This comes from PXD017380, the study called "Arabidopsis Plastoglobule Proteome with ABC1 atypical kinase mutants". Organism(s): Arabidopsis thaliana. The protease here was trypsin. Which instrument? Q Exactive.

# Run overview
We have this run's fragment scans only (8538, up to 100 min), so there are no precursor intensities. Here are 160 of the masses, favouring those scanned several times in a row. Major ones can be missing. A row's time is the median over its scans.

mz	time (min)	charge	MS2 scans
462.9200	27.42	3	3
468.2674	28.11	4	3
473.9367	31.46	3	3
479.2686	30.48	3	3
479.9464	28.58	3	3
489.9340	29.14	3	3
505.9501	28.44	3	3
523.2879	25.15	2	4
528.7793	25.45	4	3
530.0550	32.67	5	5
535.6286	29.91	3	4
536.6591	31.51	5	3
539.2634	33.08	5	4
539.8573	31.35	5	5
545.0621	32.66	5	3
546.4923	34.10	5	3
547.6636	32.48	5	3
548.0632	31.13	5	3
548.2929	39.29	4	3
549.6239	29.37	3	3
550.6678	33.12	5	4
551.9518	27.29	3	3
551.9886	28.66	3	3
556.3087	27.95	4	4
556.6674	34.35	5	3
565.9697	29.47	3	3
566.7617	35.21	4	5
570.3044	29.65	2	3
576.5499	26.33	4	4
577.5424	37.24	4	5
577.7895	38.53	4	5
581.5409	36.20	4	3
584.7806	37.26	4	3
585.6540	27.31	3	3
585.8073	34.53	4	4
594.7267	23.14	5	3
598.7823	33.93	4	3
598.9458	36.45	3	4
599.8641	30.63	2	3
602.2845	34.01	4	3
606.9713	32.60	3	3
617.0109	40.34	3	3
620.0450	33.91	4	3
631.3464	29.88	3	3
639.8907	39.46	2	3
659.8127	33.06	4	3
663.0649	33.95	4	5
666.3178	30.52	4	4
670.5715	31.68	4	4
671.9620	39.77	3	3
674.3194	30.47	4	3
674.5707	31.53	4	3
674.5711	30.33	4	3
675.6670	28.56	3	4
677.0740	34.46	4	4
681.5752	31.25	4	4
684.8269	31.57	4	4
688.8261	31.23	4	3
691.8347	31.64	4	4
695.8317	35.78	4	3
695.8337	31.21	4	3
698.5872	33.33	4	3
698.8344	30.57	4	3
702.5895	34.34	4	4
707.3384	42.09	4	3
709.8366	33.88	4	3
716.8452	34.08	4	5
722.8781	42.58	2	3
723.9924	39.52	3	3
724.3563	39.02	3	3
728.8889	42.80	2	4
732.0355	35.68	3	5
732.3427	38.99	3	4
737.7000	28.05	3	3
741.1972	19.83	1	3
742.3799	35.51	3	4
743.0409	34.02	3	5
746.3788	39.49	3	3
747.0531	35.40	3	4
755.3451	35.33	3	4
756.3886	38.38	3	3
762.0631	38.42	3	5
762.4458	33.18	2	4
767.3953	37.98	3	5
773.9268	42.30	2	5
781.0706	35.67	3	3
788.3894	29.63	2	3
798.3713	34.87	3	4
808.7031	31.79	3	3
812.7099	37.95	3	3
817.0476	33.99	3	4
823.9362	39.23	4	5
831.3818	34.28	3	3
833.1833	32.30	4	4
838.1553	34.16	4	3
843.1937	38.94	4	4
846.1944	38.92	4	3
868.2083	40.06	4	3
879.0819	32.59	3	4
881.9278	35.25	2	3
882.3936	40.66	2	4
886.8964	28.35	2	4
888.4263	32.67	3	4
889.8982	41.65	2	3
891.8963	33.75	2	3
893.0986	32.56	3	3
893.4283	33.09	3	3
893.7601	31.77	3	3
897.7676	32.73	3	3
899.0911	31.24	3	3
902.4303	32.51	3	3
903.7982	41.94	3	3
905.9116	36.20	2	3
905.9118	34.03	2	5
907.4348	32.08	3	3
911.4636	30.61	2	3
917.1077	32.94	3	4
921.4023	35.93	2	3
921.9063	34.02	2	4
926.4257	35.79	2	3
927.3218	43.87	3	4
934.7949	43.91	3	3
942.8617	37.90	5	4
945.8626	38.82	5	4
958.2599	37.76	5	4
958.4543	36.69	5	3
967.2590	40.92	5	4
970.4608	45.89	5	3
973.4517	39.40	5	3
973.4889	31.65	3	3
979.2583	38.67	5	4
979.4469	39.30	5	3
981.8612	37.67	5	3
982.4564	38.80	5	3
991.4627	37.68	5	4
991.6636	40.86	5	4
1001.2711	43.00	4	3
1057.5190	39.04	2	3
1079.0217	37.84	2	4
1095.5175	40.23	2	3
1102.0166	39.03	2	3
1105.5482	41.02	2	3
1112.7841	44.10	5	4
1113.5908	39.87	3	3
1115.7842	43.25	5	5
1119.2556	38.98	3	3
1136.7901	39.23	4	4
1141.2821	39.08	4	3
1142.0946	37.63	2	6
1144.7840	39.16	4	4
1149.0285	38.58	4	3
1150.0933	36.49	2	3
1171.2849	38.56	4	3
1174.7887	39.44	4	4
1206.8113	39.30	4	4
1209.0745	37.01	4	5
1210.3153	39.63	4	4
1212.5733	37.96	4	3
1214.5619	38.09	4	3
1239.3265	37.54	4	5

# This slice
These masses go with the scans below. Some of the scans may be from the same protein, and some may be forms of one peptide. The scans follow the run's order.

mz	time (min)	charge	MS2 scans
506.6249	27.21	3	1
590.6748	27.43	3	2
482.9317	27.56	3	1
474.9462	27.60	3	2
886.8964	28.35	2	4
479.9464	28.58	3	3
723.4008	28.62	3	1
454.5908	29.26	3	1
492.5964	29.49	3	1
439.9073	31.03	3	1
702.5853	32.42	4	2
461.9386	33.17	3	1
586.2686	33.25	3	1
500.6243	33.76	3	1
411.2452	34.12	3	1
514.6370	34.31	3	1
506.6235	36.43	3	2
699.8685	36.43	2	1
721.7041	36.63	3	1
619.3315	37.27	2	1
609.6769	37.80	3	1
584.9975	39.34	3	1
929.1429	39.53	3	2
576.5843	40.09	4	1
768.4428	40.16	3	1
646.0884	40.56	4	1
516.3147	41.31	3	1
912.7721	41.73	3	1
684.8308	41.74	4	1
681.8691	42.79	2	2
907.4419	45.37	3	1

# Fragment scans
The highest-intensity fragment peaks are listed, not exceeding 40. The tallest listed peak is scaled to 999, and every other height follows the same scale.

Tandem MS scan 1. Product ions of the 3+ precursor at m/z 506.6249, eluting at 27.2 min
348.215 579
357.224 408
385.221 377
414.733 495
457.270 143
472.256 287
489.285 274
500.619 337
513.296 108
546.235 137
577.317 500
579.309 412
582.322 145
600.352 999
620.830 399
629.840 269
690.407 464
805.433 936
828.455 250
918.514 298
Leading candidate: RVESKLDLTDTIK (0.99)
Fragment assignments:
348.215 579 b(6)-H2O++
357.224 408 b(6)++
385.221 377 b(3)
414.733 495 b(7)++
457.270 143 ?
472.256 287 b(4)
489.285 274 ?
500.619 337 prec-H2O+++
513.296 108 ?
546.235 137 ?
577.317 500 y(5)
579.309 412 b(10)++
582.322 145 ?
600.352 999 b(5)
620.830 399 b(11)-H2O++
629.840 269 b(11)++
690.407 464 y(6)
805.433 936 y(7)
828.455 250 b(7)
918.514 298 y(8)

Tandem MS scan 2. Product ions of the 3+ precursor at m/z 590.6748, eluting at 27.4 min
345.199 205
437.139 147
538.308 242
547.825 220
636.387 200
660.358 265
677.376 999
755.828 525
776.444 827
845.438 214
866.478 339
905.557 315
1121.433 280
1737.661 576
Leading candidate: RPPLATTEKVQQFVR (0.90)
Fragment assignments:
345.199 205 ?
437.139 147 ?
538.308 242 b(10)-H2O++
547.825 220 ?
636.387 200 b(6)
660.358 265 y(5)-NH3
677.376 999 y(5)
755.828 525 ?
776.444 827 y(6)
845.438 214 ?
866.478 339 b(8)
905.557 315 ?
1121.433 280 ?
1737.661 576 ?

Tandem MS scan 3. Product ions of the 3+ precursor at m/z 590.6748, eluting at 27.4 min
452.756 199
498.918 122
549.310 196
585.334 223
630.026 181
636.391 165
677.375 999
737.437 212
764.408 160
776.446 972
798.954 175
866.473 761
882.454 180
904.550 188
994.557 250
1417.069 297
Same precursor as scan 2 and at about the same time. The peaks in common include that scan's b(6), b(8), y(5) and y(6).
Leading candidate: RPPLATTEKVQQFVR (0.90)
Fragment assignments:
452.756 199 ?
498.918 122 ?
549.310 196 y(4)
585.334 223 ?
630.026 181 ?
636.391 165 b(6)
677.375 999 y(5)
737.437 212 b(7)
764.408 160 ?
776.446 972 y(6)
798.954 175 y(14)-NH3++
866.473 761 b(8)
882.454 180 ?
904.550 188 y(7)
994.557 250 b(9)
1417.069 297 ?

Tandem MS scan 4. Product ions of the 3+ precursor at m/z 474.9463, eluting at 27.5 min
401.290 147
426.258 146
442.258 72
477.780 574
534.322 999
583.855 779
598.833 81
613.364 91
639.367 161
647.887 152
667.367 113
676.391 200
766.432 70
Leading candidate: AGQVLANRPDIIR (0.99)
Fragment assignments:
401.290 147 y(3)
426.258 146 ?
442.258 72 y(7)++
477.780 574 y(8)++
534.322 999 y(9)++
583.855 779 y(10)++
598.833 81 ?
613.364 91 y(5)
639.367 161 y(11)-NH3++
647.887 152 y(11)++
667.367 113 ?
676.391 200 y(12)++
766.432 70 ?

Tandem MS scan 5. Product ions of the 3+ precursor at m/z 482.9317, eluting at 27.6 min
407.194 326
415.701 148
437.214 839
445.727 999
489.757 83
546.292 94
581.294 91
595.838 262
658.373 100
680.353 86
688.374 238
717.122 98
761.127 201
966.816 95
Leading candidate: AGQVLANRPDIIR + an aluminium ion in place of three protons (+23.958 Da) (site open) (0.40)
Fragment assignments:
407.194 326 ?
415.701 148 ?
437.214 839 ?
445.727 999 y(7)-NH3++
489.757 83 y(8)++
546.292 94 y(9)++
581.294 91 ?
595.838 262 y(10)++
658.373 100 ?
680.353 86 ?
688.374 238 y(12)++
717.122 98 ?
761.127 201 ?
966.816 95 ?

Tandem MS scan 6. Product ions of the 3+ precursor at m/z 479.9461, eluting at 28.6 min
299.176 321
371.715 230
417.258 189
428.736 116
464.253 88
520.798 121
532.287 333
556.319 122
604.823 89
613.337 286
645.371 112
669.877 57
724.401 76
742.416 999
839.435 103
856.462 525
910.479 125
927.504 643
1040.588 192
Leading candidate: VINALANPIDGRGK (0.99)
Fragment assignments:
299.176 321 ?
371.715 230 y(7)++
417.258 189 y(4)
428.736 116 y(8)++
464.253 88 y(9)++
520.798 121 y(10)++
532.287 333 y(5)
556.319 122 y(11)++
604.823 89 y(12)-NH3++
613.337 286 y(12)++
645.371 112 y(6)
669.877 57 y(13)++
724.401 76 y(7)-H2O
742.416 999 y(7)
839.435 103 y(8)-NH3
856.462 525 y(8)
910.479 125 y(9)-NH3
927.504 643 y(9)
1040.588 192 y(10)

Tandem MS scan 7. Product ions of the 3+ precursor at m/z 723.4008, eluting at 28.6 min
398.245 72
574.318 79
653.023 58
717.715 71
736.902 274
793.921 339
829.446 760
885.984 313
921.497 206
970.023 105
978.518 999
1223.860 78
Against scan 6, this peptide measures about 730.36 Da heavier. Shifted by that mass, divided by the ion's charge: scan 6's y(7)++ to 736.902 (y(14)++ here), y(8)++ to 793.921 (y(15)++ here), y(9)++ to 829.446 (y(16)++ here), y(10)++ to 885.984 (y(17)++ here), y(11)++ to 921.497 (y(18)++ here).
Leading candidate: VINALANPIDGRGKISASESR (0.90)
Fragment assignments:
398.245 72 b(4)
574.318 79 y(11)++
653.023 58 ?
717.715 71 prec-NH3+++
736.902 274 y(14)++
793.921 339 y(15)++
829.446 760 y(16)++
885.984 313 y(17)++
921.497 206 y(18)++
970.023 105 y(19)-NH3++
978.518 999 y(19)++
1223.860 78 ?

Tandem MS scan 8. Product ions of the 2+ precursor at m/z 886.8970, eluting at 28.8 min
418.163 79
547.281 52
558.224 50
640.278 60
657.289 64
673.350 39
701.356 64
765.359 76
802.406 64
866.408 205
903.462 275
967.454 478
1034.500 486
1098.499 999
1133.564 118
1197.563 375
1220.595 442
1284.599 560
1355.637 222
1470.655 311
Leading candidate: NSTDASVMTTAM[+15.9949]SGVER (0.99)
Fragment assignments:
418.163 79 b(4)
547.281 52 y(5)
558.224 50 b(6)-H2O
640.278 60 ?
657.289 64 b(7)-H2O
673.350 39 ?
701.356 64 ?
765.359 76 y(7)
802.406 64 y(8)-CH4SO
866.408 205 y(8)
903.462 275 y(9)-CH4SO
967.454 478 y(9)
1034.500 486 y(10)-CH4SO
1098.499 999 y(10)
1133.564 118 y(11)-CH4SO
1197.563 375 y(11)
1220.595 442 y(12)-CH4SO
1284.599 560 y(12)
1355.637 222 y(13)
1470.655 311 y(14)

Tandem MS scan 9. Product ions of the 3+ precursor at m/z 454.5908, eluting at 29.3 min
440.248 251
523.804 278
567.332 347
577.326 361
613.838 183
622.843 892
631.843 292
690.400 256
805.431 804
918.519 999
Relative to scan 1, this peptide measures about 156.10 Da lighter. Shared peaks include scan 1's y(5), y(6), y(7) and y(8).
Leading candidate: VESKLDLTDTIK (0.99)
Fragment assignments:
440.248 251 ?
523.804 278 y(9)++
567.332 347 y(10)++
577.326 361 y(5)
613.838 183 ?
622.843 892 y(11)-H2O++
631.843 292 y(11)++
690.400 256 y(6)
805.431 804 y(7)
918.519 999 y(8)

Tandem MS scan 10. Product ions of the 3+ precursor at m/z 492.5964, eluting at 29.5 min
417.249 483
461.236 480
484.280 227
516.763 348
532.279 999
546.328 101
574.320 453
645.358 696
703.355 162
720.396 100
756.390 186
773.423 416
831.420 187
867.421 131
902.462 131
Leading candidate: KSSSALEQLDIER (0.99)
Fragment assignments:
417.249 483 y(3)
461.236 480 b(5)
484.280 227 internal LEQL
516.763 348 ?
532.279 999 y(4)
546.328 101 a(6)
574.320 453 b(6)
645.358 696 y(5)
703.355 162 b(7)
720.396 100 ?
756.390 186 y(6)-NH3
773.423 416 y(6)
831.420 187 b(8)
867.421 131 ?
902.462 131 y(7)

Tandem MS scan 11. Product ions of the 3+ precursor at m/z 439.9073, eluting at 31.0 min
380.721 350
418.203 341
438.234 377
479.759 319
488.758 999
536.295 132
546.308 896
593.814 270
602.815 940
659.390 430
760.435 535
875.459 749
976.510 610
Leading candidate: LDLTDTIKDGAR (0.99)
Fragment assignments:
380.721 350 y(7)++
418.203 341 y(4)
438.234 377 y(8)++
479.759 319 y(9)-H2O++
488.758 999 y(9)++
536.295 132 y(10)-H2O++
546.308 896 y(5)
593.814 270 y(11)-H2O++
602.815 940 y(11)++
659.390 430 y(6)
760.435 535 y(7)
875.459 749 y(8)
976.510 610 y(9)

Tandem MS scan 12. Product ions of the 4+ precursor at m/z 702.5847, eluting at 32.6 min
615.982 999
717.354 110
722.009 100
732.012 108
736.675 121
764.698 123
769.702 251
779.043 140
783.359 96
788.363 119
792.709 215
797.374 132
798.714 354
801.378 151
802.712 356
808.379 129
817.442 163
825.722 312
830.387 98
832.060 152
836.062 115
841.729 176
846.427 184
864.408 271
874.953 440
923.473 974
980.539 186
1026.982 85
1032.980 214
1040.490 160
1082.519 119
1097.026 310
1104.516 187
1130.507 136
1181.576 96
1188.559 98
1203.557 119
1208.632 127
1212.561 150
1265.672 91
Leading candidate: unknown

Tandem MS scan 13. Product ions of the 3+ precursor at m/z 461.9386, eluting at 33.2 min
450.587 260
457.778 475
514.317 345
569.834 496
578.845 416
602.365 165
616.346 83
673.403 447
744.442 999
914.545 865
Leading candidate: NIELGLAALRGEK (0.99)
Fragment assignments:
450.587 260 ?
457.778 475 y(9)++
514.317 345 y(10)++
569.834 496 y(11)-H2O++
578.845 416 y(11)++
602.365 165 y(5)
616.346 83 ?
673.403 447 y(6)
744.442 999 y(7)
914.545 865 y(9)

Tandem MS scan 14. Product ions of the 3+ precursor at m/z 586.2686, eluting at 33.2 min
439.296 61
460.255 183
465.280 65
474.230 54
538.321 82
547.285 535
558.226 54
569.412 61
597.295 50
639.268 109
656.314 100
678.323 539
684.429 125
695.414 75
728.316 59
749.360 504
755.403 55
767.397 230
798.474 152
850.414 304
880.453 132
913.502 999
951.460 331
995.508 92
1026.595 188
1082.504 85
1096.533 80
Relative to scan 8, the neutral mass is about 16.00 Da lighter. Recurring here: that scan's y(5). Moved by the same mass: scan 8's y(7) to 749.360, y(8) to 850.414, y(9) to 951.460, y(10) to 1082.504.
Leading candidate: NSTDASVMTTAMSGVER (0.90)
Fragment assignments:
439.296 61 ?
460.255 183 y(4)
465.280 65 ?
474.230 54 ?
538.321 82 ?
547.285 535 y(5)
558.226 54 b(6)-H2O
569.412 61 ?
597.295 50 ?
639.268 109 ?
656.314 100 ?
678.323 539 y(6)
684.429 125 ?
695.414 75 ?
728.316 59 ?
749.360 504 y(7)
755.403 55 ?
767.397 230 ?
798.474 152 ?
850.414 304 y(8)
880.453 132 ?
913.502 999 ?
951.460 331 y(9)
995.508 92 ?
1026.595 188 ?
1082.504 85 y(10)
1096.533 80 ?

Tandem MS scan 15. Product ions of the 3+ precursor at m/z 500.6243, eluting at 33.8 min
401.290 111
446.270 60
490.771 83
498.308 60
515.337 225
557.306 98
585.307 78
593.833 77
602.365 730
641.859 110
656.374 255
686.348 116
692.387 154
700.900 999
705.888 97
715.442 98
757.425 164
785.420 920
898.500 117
Leading candidate: VTIRADEISNIIR (0.99)
Fragment assignments:
401.290 111 y(3)
446.270 60 ?
490.771 83 ?
498.308 60 y(4)-NH3
515.337 225 y(4)
557.306 98 ?
585.307 78 ?
593.833 77 y(10)++
602.365 730 y(5)
641.859 110 y(11)-NH3++
656.374 255 b(6)
686.348 116 ?
692.387 154 y(12)-NH3++
700.900 999 y(12)++
705.888 97 ?
715.442 98 ?
757.425 164 a(7)
785.420 920 b(7)
898.500 117 b(8)

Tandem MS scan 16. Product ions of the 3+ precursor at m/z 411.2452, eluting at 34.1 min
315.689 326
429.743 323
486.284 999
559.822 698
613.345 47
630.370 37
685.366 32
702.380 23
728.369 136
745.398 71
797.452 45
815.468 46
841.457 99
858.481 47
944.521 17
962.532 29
Leading candidate: LFLLDEGIRR (0.99)
Fragment assignments:
315.689 326 y(5)++
429.743 323 y(7)++
486.284 999 y(8)++
559.822 698 y(9)++
613.345 47 y(5)-NH3
630.370 37 y(5)
685.366 32 ?
702.380 23 ?
728.369 136 y(6)-NH3
745.398 71 y(6)
797.452 45 ?
815.468 46 ?
841.457 99 y(7)-NH3
858.481 47 y(7)
944.521 17 ?
962.532 29 ?

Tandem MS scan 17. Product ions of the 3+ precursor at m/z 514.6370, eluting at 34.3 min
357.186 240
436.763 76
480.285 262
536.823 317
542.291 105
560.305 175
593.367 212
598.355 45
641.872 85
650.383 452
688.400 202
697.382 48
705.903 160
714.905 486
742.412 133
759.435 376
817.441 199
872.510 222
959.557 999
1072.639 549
Leading candidate: LENLLSLAKENVAK (0.99)
Fragment assignments:
357.186 240 ?
436.763 76 y(8)++
480.285 262 y(9)++
536.823 317 y(10)++
542.291 105 y(5)-H2O
560.305 175 y(5)
593.367 212 y(11)++
598.355 45 ?
641.872 85 y(12)-NH3++
650.383 452 y(12)++
688.400 202 y(6)
697.382 48 ?
705.903 160 y(13)-H2O++
714.905 486 y(13)++
742.412 133 y(7)-NH3
759.435 376 y(7)
817.441 199 ?
872.510 222 y(8)
959.557 999 y(9)
1072.639 549 y(10)

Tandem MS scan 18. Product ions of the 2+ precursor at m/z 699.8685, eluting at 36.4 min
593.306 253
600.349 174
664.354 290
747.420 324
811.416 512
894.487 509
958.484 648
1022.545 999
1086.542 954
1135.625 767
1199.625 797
Leading candidate: AQLGAFFAGM[+15.9949]TIR (0.99)
Fragment assignments:
593.306 253 y(5)
600.349 174 y(6)-CH4SO
664.354 290 y(6)
747.420 324 y(7)-CH4SO
811.416 512 y(7)
894.487 509 y(8)-CH4SO
958.484 648 y(8)
1022.545 999 y(10)-CH4SO
1086.542 954 y(10)
1135.625 767 y(11)-CH4SO
1199.625 797 y(11)

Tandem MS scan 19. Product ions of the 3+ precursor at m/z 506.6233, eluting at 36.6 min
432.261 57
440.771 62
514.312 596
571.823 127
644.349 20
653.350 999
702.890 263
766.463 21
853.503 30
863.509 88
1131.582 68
Leading candidate: LVYDFPIRIPER (0.90)
Fragment assignments:
432.261 57 y(7)-NH3++
440.771 62 y(7)++
514.312 596 y(8)++
571.823 127 y(9)++
644.349 20 y(10)-H2O++
653.350 999 y(10)++
702.890 263 y(11)++
766.463 21 y(6)-NH3
853.503 30 ?
863.509 88 y(7)-NH3
1131.582 68 ?

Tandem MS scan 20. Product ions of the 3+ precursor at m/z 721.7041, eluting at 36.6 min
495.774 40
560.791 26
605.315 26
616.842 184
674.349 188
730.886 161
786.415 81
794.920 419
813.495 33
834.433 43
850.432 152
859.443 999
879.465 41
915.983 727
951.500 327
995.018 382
Leading candidate: SSSALEQLDIERGVC[+57.0215]VPFR (0.99)
Fragment assignments:
495.774 40 y(8)++
560.791 26 ?
605.315 26 ?
616.842 184 ?
674.349 188 y(11)++
730.886 161 y(12)++
786.415 81 y(13)-NH3++
794.920 419 y(13)++
813.495 33 ?
834.433 43 y(7)
850.432 152 y(14)-H2O++
859.443 999 y(14)++
879.465 41 ?
915.983 727 y(15)++
951.500 327 y(16)++
995.018 382 y(17)++

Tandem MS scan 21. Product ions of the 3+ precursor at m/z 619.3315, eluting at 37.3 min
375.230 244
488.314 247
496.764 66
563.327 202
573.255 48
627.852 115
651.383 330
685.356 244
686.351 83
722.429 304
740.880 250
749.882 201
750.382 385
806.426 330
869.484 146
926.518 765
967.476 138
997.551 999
Leading candidate: ELIEDEKAGFAYLSLR as its M+2 isotope (0.99)
Fragment assignments:
375.230 244 y(3)
488.314 247 y(4)
496.764 66 ?
563.327 202 y(10)++
573.255 48 ?
627.852 115 y(11)++
651.383 330 y(5)
685.356 244 y(12)++
686.351 83 ?
722.429 304 y(6)
740.880 250 y(13)-H2O++
749.882 201 y(13)++
750.382 385 y(13)++ iso1
806.426 330 y(14)++
869.484 146 y(7)
926.518 765 y(8)
967.476 138 b(9)-H2O
997.551 999 y(9)

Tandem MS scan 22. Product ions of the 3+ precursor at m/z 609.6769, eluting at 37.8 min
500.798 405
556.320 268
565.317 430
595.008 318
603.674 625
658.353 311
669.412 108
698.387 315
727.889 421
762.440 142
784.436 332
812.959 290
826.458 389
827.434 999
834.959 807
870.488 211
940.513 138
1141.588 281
Leading candidate: [+42.0106]-VTIRADEISNIIRER (0.90)
Fragment assignments:
500.798 405 y(8)++
556.320 268 y(4)-NH3
565.317 430 y(9)++
595.008 318 ?
603.674 625 prec-H2O+++
658.353 311 y(11)++
669.412 108 y(5)-NH3
698.387 315 b(6)
727.889 421 y(12)-NH3++
762.440 142 b(13)++
784.436 332 y(13)-NH3++
812.959 290 ?
826.458 389 ?
827.434 999 b(7)
834.959 807 y(14)-NH3++
870.488 211 y(7)-NH3
940.513 138 b(8)
1141.588 281 b(10)

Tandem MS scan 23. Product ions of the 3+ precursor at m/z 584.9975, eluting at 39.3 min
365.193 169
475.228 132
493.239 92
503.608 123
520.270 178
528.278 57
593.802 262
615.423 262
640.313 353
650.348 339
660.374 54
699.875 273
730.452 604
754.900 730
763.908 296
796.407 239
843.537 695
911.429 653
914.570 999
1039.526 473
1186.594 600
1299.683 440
Leading candidate: LIQVLFKDGVFQW[+31.9898]K (0.90)
Fragment assignments:
365.193 169 ?
475.228 132 ?
493.239 92 y(3)
503.608 123 ?
520.270 178 y(8)++
528.278 57 ?
593.802 262 y(9)++
615.423 262 ?
640.313 353 y(4)
650.348 339 y(10)++
660.374 54 ?
699.875 273 y(11)++
730.452 604 ?
754.900 730 y(12)-H2O++
763.908 296 y(12)++
796.407 239 y(6)
843.537 695 ?
911.429 653 y(7)
914.570 999 ?
1039.526 473 y(8)
1186.594 600 y(9)
1299.683 440 y(10)

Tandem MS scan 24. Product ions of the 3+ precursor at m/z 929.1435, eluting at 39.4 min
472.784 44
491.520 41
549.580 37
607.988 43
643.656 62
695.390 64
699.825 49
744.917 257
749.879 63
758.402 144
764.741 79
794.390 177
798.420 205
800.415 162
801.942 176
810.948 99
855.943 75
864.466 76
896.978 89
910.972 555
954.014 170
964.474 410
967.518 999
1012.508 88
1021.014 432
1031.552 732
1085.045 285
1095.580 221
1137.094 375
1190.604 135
Leading candidate: unassigned

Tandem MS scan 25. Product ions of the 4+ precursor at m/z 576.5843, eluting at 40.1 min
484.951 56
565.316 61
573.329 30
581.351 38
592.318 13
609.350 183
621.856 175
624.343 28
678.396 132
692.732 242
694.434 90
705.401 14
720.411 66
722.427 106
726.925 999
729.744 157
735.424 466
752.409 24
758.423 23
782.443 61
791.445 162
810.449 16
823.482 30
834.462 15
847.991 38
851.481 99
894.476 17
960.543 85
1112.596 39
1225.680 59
Leading candidate: VQRPQIEPIIYRDLFLFR (0.99)
Fragment assignments:
484.951 56 y(11)+++
565.316 61 y(8)++
573.329 30 ?
581.351 38 a(5)
592.318 13 b(5)-NH3
609.350 183 b(5)
621.856 175 y(9)++
624.343 28 ?
678.396 132 y(10)++
692.732 242 y(16)+++
694.434 90 a(6)
705.401 14 b(6)-NH3
720.411 66 ?
722.427 106 b(6)
726.925 999 y(11)++
729.744 157 ?
735.424 466 y(17)+++
752.409 24 ?
758.423 23 internal PIIYRD
782.443 61 y(12)-H2O++
791.445 162 y(12)++
810.449 16 y(6)
823.482 30 a(7)
834.462 15 b(7)-NH3
847.991 38 y(13)++
851.481 99 b(7)
894.476 17 ?
960.543 85 y(15)++
1112.596 39 y(8)-NH3
1225.680 59 y(9)-NH3

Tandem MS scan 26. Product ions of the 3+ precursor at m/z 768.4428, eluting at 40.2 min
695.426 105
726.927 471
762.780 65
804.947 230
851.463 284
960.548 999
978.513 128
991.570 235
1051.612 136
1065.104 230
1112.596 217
Same neutral mass as scan 25, in a different charge state and at about the same time. Shared peaks include that scan's b(7), y(11)++ and y(15)++.
Leading candidate: VQRPQIEPIIYRDLFLFR (0.90)
Fragment assignments:
695.426 105 y(5)
726.927 471 y(11)++
762.780 65 ?
804.947 230 b(13)++
851.463 284 b(7)
960.548 999 y(15)++
978.513 128 ?
991.570 235 b(16)++
1051.612 136 ?
1065.104 230 b(17)++
1112.596 217 y(8)-NH3

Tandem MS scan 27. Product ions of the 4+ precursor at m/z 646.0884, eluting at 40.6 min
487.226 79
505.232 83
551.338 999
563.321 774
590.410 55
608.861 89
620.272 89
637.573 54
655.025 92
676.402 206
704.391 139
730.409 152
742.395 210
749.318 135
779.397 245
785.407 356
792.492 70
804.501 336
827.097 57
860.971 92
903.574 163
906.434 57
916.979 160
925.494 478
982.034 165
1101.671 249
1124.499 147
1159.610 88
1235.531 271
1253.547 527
Leading candidate: NIEDFLENFKDDPTVKIPGVYK (0.99)
Fragment assignments:
487.226 79 ?
505.232 83 internal IEDF
551.338 999 y(10)++
563.321 774 y(5)
590.410 55 ?
608.861 89 y(11)++
620.272 89 ?
637.573 54 ?
655.025 92 y(17)+++
676.402 206 y(6)
704.391 139 ?
730.409 152 y(13)++
742.395 210 y(19)+++
749.318 135 ?
779.397 245 ?
785.407 356 y(20)+++
792.492 70 ?
804.501 336 y(7)
827.097 57 ?
860.971 92 y(15)++
903.574 163 y(8)
906.434 57 ?
916.979 160 y(16)-NH3++
925.494 478 y(16)++
982.034 165 y(17)++
1101.671 249 y(10)
1124.499 147 ?
1159.610 88 ?
1235.531 271 ?
1253.547 527 ?

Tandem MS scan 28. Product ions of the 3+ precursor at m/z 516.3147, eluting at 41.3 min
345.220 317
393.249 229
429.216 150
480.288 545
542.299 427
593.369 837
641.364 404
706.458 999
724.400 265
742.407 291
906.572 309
Leading candidate: GGKLDAVTVIISFVK (0.99)
Fragment assignments:
345.220 317 y(6)-NH3++
393.249 229 y(3)
429.216 150 ?
480.288 545 y(4)
542.299 427 b(6)
593.369 837 y(5)
641.364 404 b(7)
706.458 999 y(6)
724.400 265 b(8)-H2O
742.407 291 b(8)
906.572 309 y(8)

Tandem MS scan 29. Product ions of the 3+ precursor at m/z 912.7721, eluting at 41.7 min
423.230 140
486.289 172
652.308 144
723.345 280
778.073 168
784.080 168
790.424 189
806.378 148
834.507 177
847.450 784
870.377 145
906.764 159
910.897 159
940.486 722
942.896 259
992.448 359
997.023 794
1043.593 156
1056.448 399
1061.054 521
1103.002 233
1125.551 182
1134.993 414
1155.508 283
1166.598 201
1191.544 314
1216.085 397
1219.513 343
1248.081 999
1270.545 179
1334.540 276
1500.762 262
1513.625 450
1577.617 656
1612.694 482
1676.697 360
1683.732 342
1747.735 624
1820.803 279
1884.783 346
Leading candidate: QILIDAVVHAVNEDYGEM[+15.9949]ANDFTR (0.99)
Fragment assignments:
423.230 140 y(3)
486.289 172 b(9)-H2O++
652.308 144 y(5)
723.345 280 y(6)
778.073 168 ?
784.080 168 ?
790.424 189 ?
806.378 148 y(7)-CH4SO
834.507 177 b(8)-H2O
847.450 784 ?
870.377 145 y(7)
906.764 159 prec-H2O+++
910.897 159 y(16)-CH4SO++
940.486 722 ?
942.896 259 y(16)++
992.448 359 y(17)++
997.023 794 ?
1043.593 156 b(10)-NH3
1056.448 399 y(9)
1061.054 521 ?
1103.002 233 y(20)-CH4SO++
1125.551 182 ?
1134.993 414 y(20)++
1155.508 283 y(10)-CH4SO
1166.598 201 ?
1191.544 314 y(21)++
1216.085 397 y(22)-CH4SO++
1219.513 343 y(10)
1248.081 999 y(22)++
1270.545 179 y(11)-CH4SO
1334.540 276 y(11)
1500.762 262 b(14)-NH3
1513.625 450 y(13)-CH4SO
1577.617 656 y(13)
1612.694 482 y(14)-CH4SO
1676.697 360 y(14)
1683.732 342 y(15)-CH4SO
1747.735 624 y(15)
1820.803 279 ?
1884.783 346 y(16)

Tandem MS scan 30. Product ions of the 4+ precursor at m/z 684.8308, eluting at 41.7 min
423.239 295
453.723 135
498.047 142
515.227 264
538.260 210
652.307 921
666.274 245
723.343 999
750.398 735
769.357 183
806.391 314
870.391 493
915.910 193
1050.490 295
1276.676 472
The same neutral mass as scan 29, at another charge and at about the same time. Shared peaks include scan 29's y(3), y(5), y(6) and y(7).
Leading candidate: QILIDAVVHAVNEDYGEM[+15.9949]ANDFTR (0.60)
Fragment assignments:
423.239 295 y(3)
453.723 135 ?
498.047 142 ?
515.227 264 ?
538.260 210 y(4)
652.307 921 y(5)
666.274 245 ?
723.343 999 y(6)
750.398 735 b(14)-H2O++
769.357 183 ?
806.391 314 ?
870.391 493 y(7)
915.910 193 ?
1050.490 295 ?
1276.676 472 ?

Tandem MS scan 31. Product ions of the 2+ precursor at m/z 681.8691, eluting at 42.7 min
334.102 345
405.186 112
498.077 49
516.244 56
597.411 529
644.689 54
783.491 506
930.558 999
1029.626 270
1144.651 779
Leading candidate: AM[+15.9949]DVFWPLLVR (0.99)
Fragment assignments:
334.102 345 ?
405.186 112 ?
498.077 49 ?
516.244 56 b(5)-CH4SO
597.411 529 y(5)
644.689 54 ?
783.491 506 y(6)
930.558 999 y(7)
1029.626 270 y(8)
1144.651 779 y(9)

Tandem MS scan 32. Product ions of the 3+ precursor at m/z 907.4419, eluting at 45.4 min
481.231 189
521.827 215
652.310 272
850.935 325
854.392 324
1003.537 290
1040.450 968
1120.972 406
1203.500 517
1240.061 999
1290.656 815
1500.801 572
Relative to scan 29, the neutral mass is about 15.99 Da lighter. Recurring here: scan 29's y(5). Shifted by that mass, divided by the ion's charge: that scan's y(7) to 854.392, y(9) to 1040.450, y(10) to 1203.500, y(22)++ to 1240.061.
Leading candidate: QILIDAVVHAVNEDYGEMANDFTR (0.60)
Fragment assignments:
481.231 189 ?
521.827 215 ?
652.310 272 y(5)
850.935 325 ?
854.392 324 y(7)
1003.537 290 ?
1040.450 968 y(9)
1120.972 406 ?
1203.500 517 y(10)
1240.061 999 y(22)++
1290.656 815 ?
1500.801 572 ?

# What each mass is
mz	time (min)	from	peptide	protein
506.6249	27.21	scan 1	RVESKLDLTDTIK	ABC1K1
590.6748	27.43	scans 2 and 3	RPPLATTEKVQQFVR	Anthranilate phosphoribosyltransferase (F4I5H7)
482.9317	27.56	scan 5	AGQVLANRPDIIR with an aluminium ion in place of three protons (+23.958 Da); the site is not settled (only a guess)	ABC1K1, if the peptide is right
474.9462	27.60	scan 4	AGQVLANRPDIIR	ABC1K1
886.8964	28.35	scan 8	NSTDASVMTTAM[+15.9949]SGVER	ABC1K1
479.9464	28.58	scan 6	VINALANPIDGRGK	atpA
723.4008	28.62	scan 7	VINALANPIDGRGKISASESR	atpA
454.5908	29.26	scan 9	VESKLDLTDTIK	ABC1K1
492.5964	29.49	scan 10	KSSSALEQLDIER	ABC1K1
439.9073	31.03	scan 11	LDLTDTIKDGAR	ABC1K1
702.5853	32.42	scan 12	not assigned	-
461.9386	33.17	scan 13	NIELGLAALRGEK	Anthranilate phosphoribosyltransferase (F4I5H7)
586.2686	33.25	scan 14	NSTDASVMTTAMSGVER	ABC1K1
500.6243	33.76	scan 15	VTIRADEISNIIR	atpA
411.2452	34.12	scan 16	LFLLDEGIRR	ABC1K1
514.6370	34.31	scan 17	LENLLSLAKENVAK	ABC1K1
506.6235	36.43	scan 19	LVYDFPIRIPER	ABC1K1
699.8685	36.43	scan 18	AQLGAFFAGM[+15.9949]TIR	Anthranilate phosphoribosyltransferase (F4I5H7)
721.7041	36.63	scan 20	SSSALEQLDIERGVC[+57.0215]VPFR	ABC1K1
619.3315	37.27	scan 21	ELIEDEKAGFAYLSLR as its M+2 isotope	Anthranilate phosphoribosyltransferase (F4I5H7)
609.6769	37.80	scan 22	[+42.0106]-VTIRADEISNIIRER	atpA
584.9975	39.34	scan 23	LIQVLFKDGVFQW[+31.9898]K	ABC1K1
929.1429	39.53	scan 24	not assigned	-
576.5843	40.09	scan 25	VQRPQIEPIIYRDLFLFR	ABC1K1
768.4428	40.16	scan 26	VQRPQIEPIIYRDLFLFR	ABC1K1
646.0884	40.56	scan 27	NIEDFLENFKDDPTVKIPGVYK	ABC1K1
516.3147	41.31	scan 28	GGKLDAVTVIISFVK	At4g33500
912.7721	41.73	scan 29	QILIDAVVHAVNEDYGEM[+15.9949]ANDFTR	ABC1K1
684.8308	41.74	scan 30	QILIDAVVHAVNEDYGEM[+15.9949]ANDFTR (uncertain)	ABC1K1, if the peptide is right
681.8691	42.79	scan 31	AM[+15.9949]DVFWPLLVR	Anthranilate phosphoribosyltransferase (F4I5H7)
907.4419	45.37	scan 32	QILIDAVVHAVNEDYGEMANDFTR (uncertain)	ABC1K1, if the peptide is right

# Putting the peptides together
- Scans 1, 4, 8, 9, 10, 11, 14, 16, 17, 19, 20, 23, 25, 26, 27 and 29: 14 peptides of Protein ACTIVITY OF BC1 COMPLEX KINASE 1, chloroplastic (ABC1K1, Q8RWG1). These scans cover residues 70-86, 92-111, 184-196, 266-283, 324-345, 431-454, 498-509, 557-570, 572-585 and 596-622 of its 682 residues. Scans 5, 30 and 32 may belong here too.
- Scans 2, 3, 13, 18, 21 and 31: 5 peptides of Anthranilate phosphoribosyltransferase (At1g70570, F4I5H7). These scans cover residues 143-155, 172-182, 368-383, 402-416 and 563-575 of its 632 residues.
- Scans 6, 7, 15 and 22: 4 peptides of ATP synthase subunit alpha, chloroplastic (atpA, P56757). These scans cover residues 2-16 and 108-128 of its 507 residues.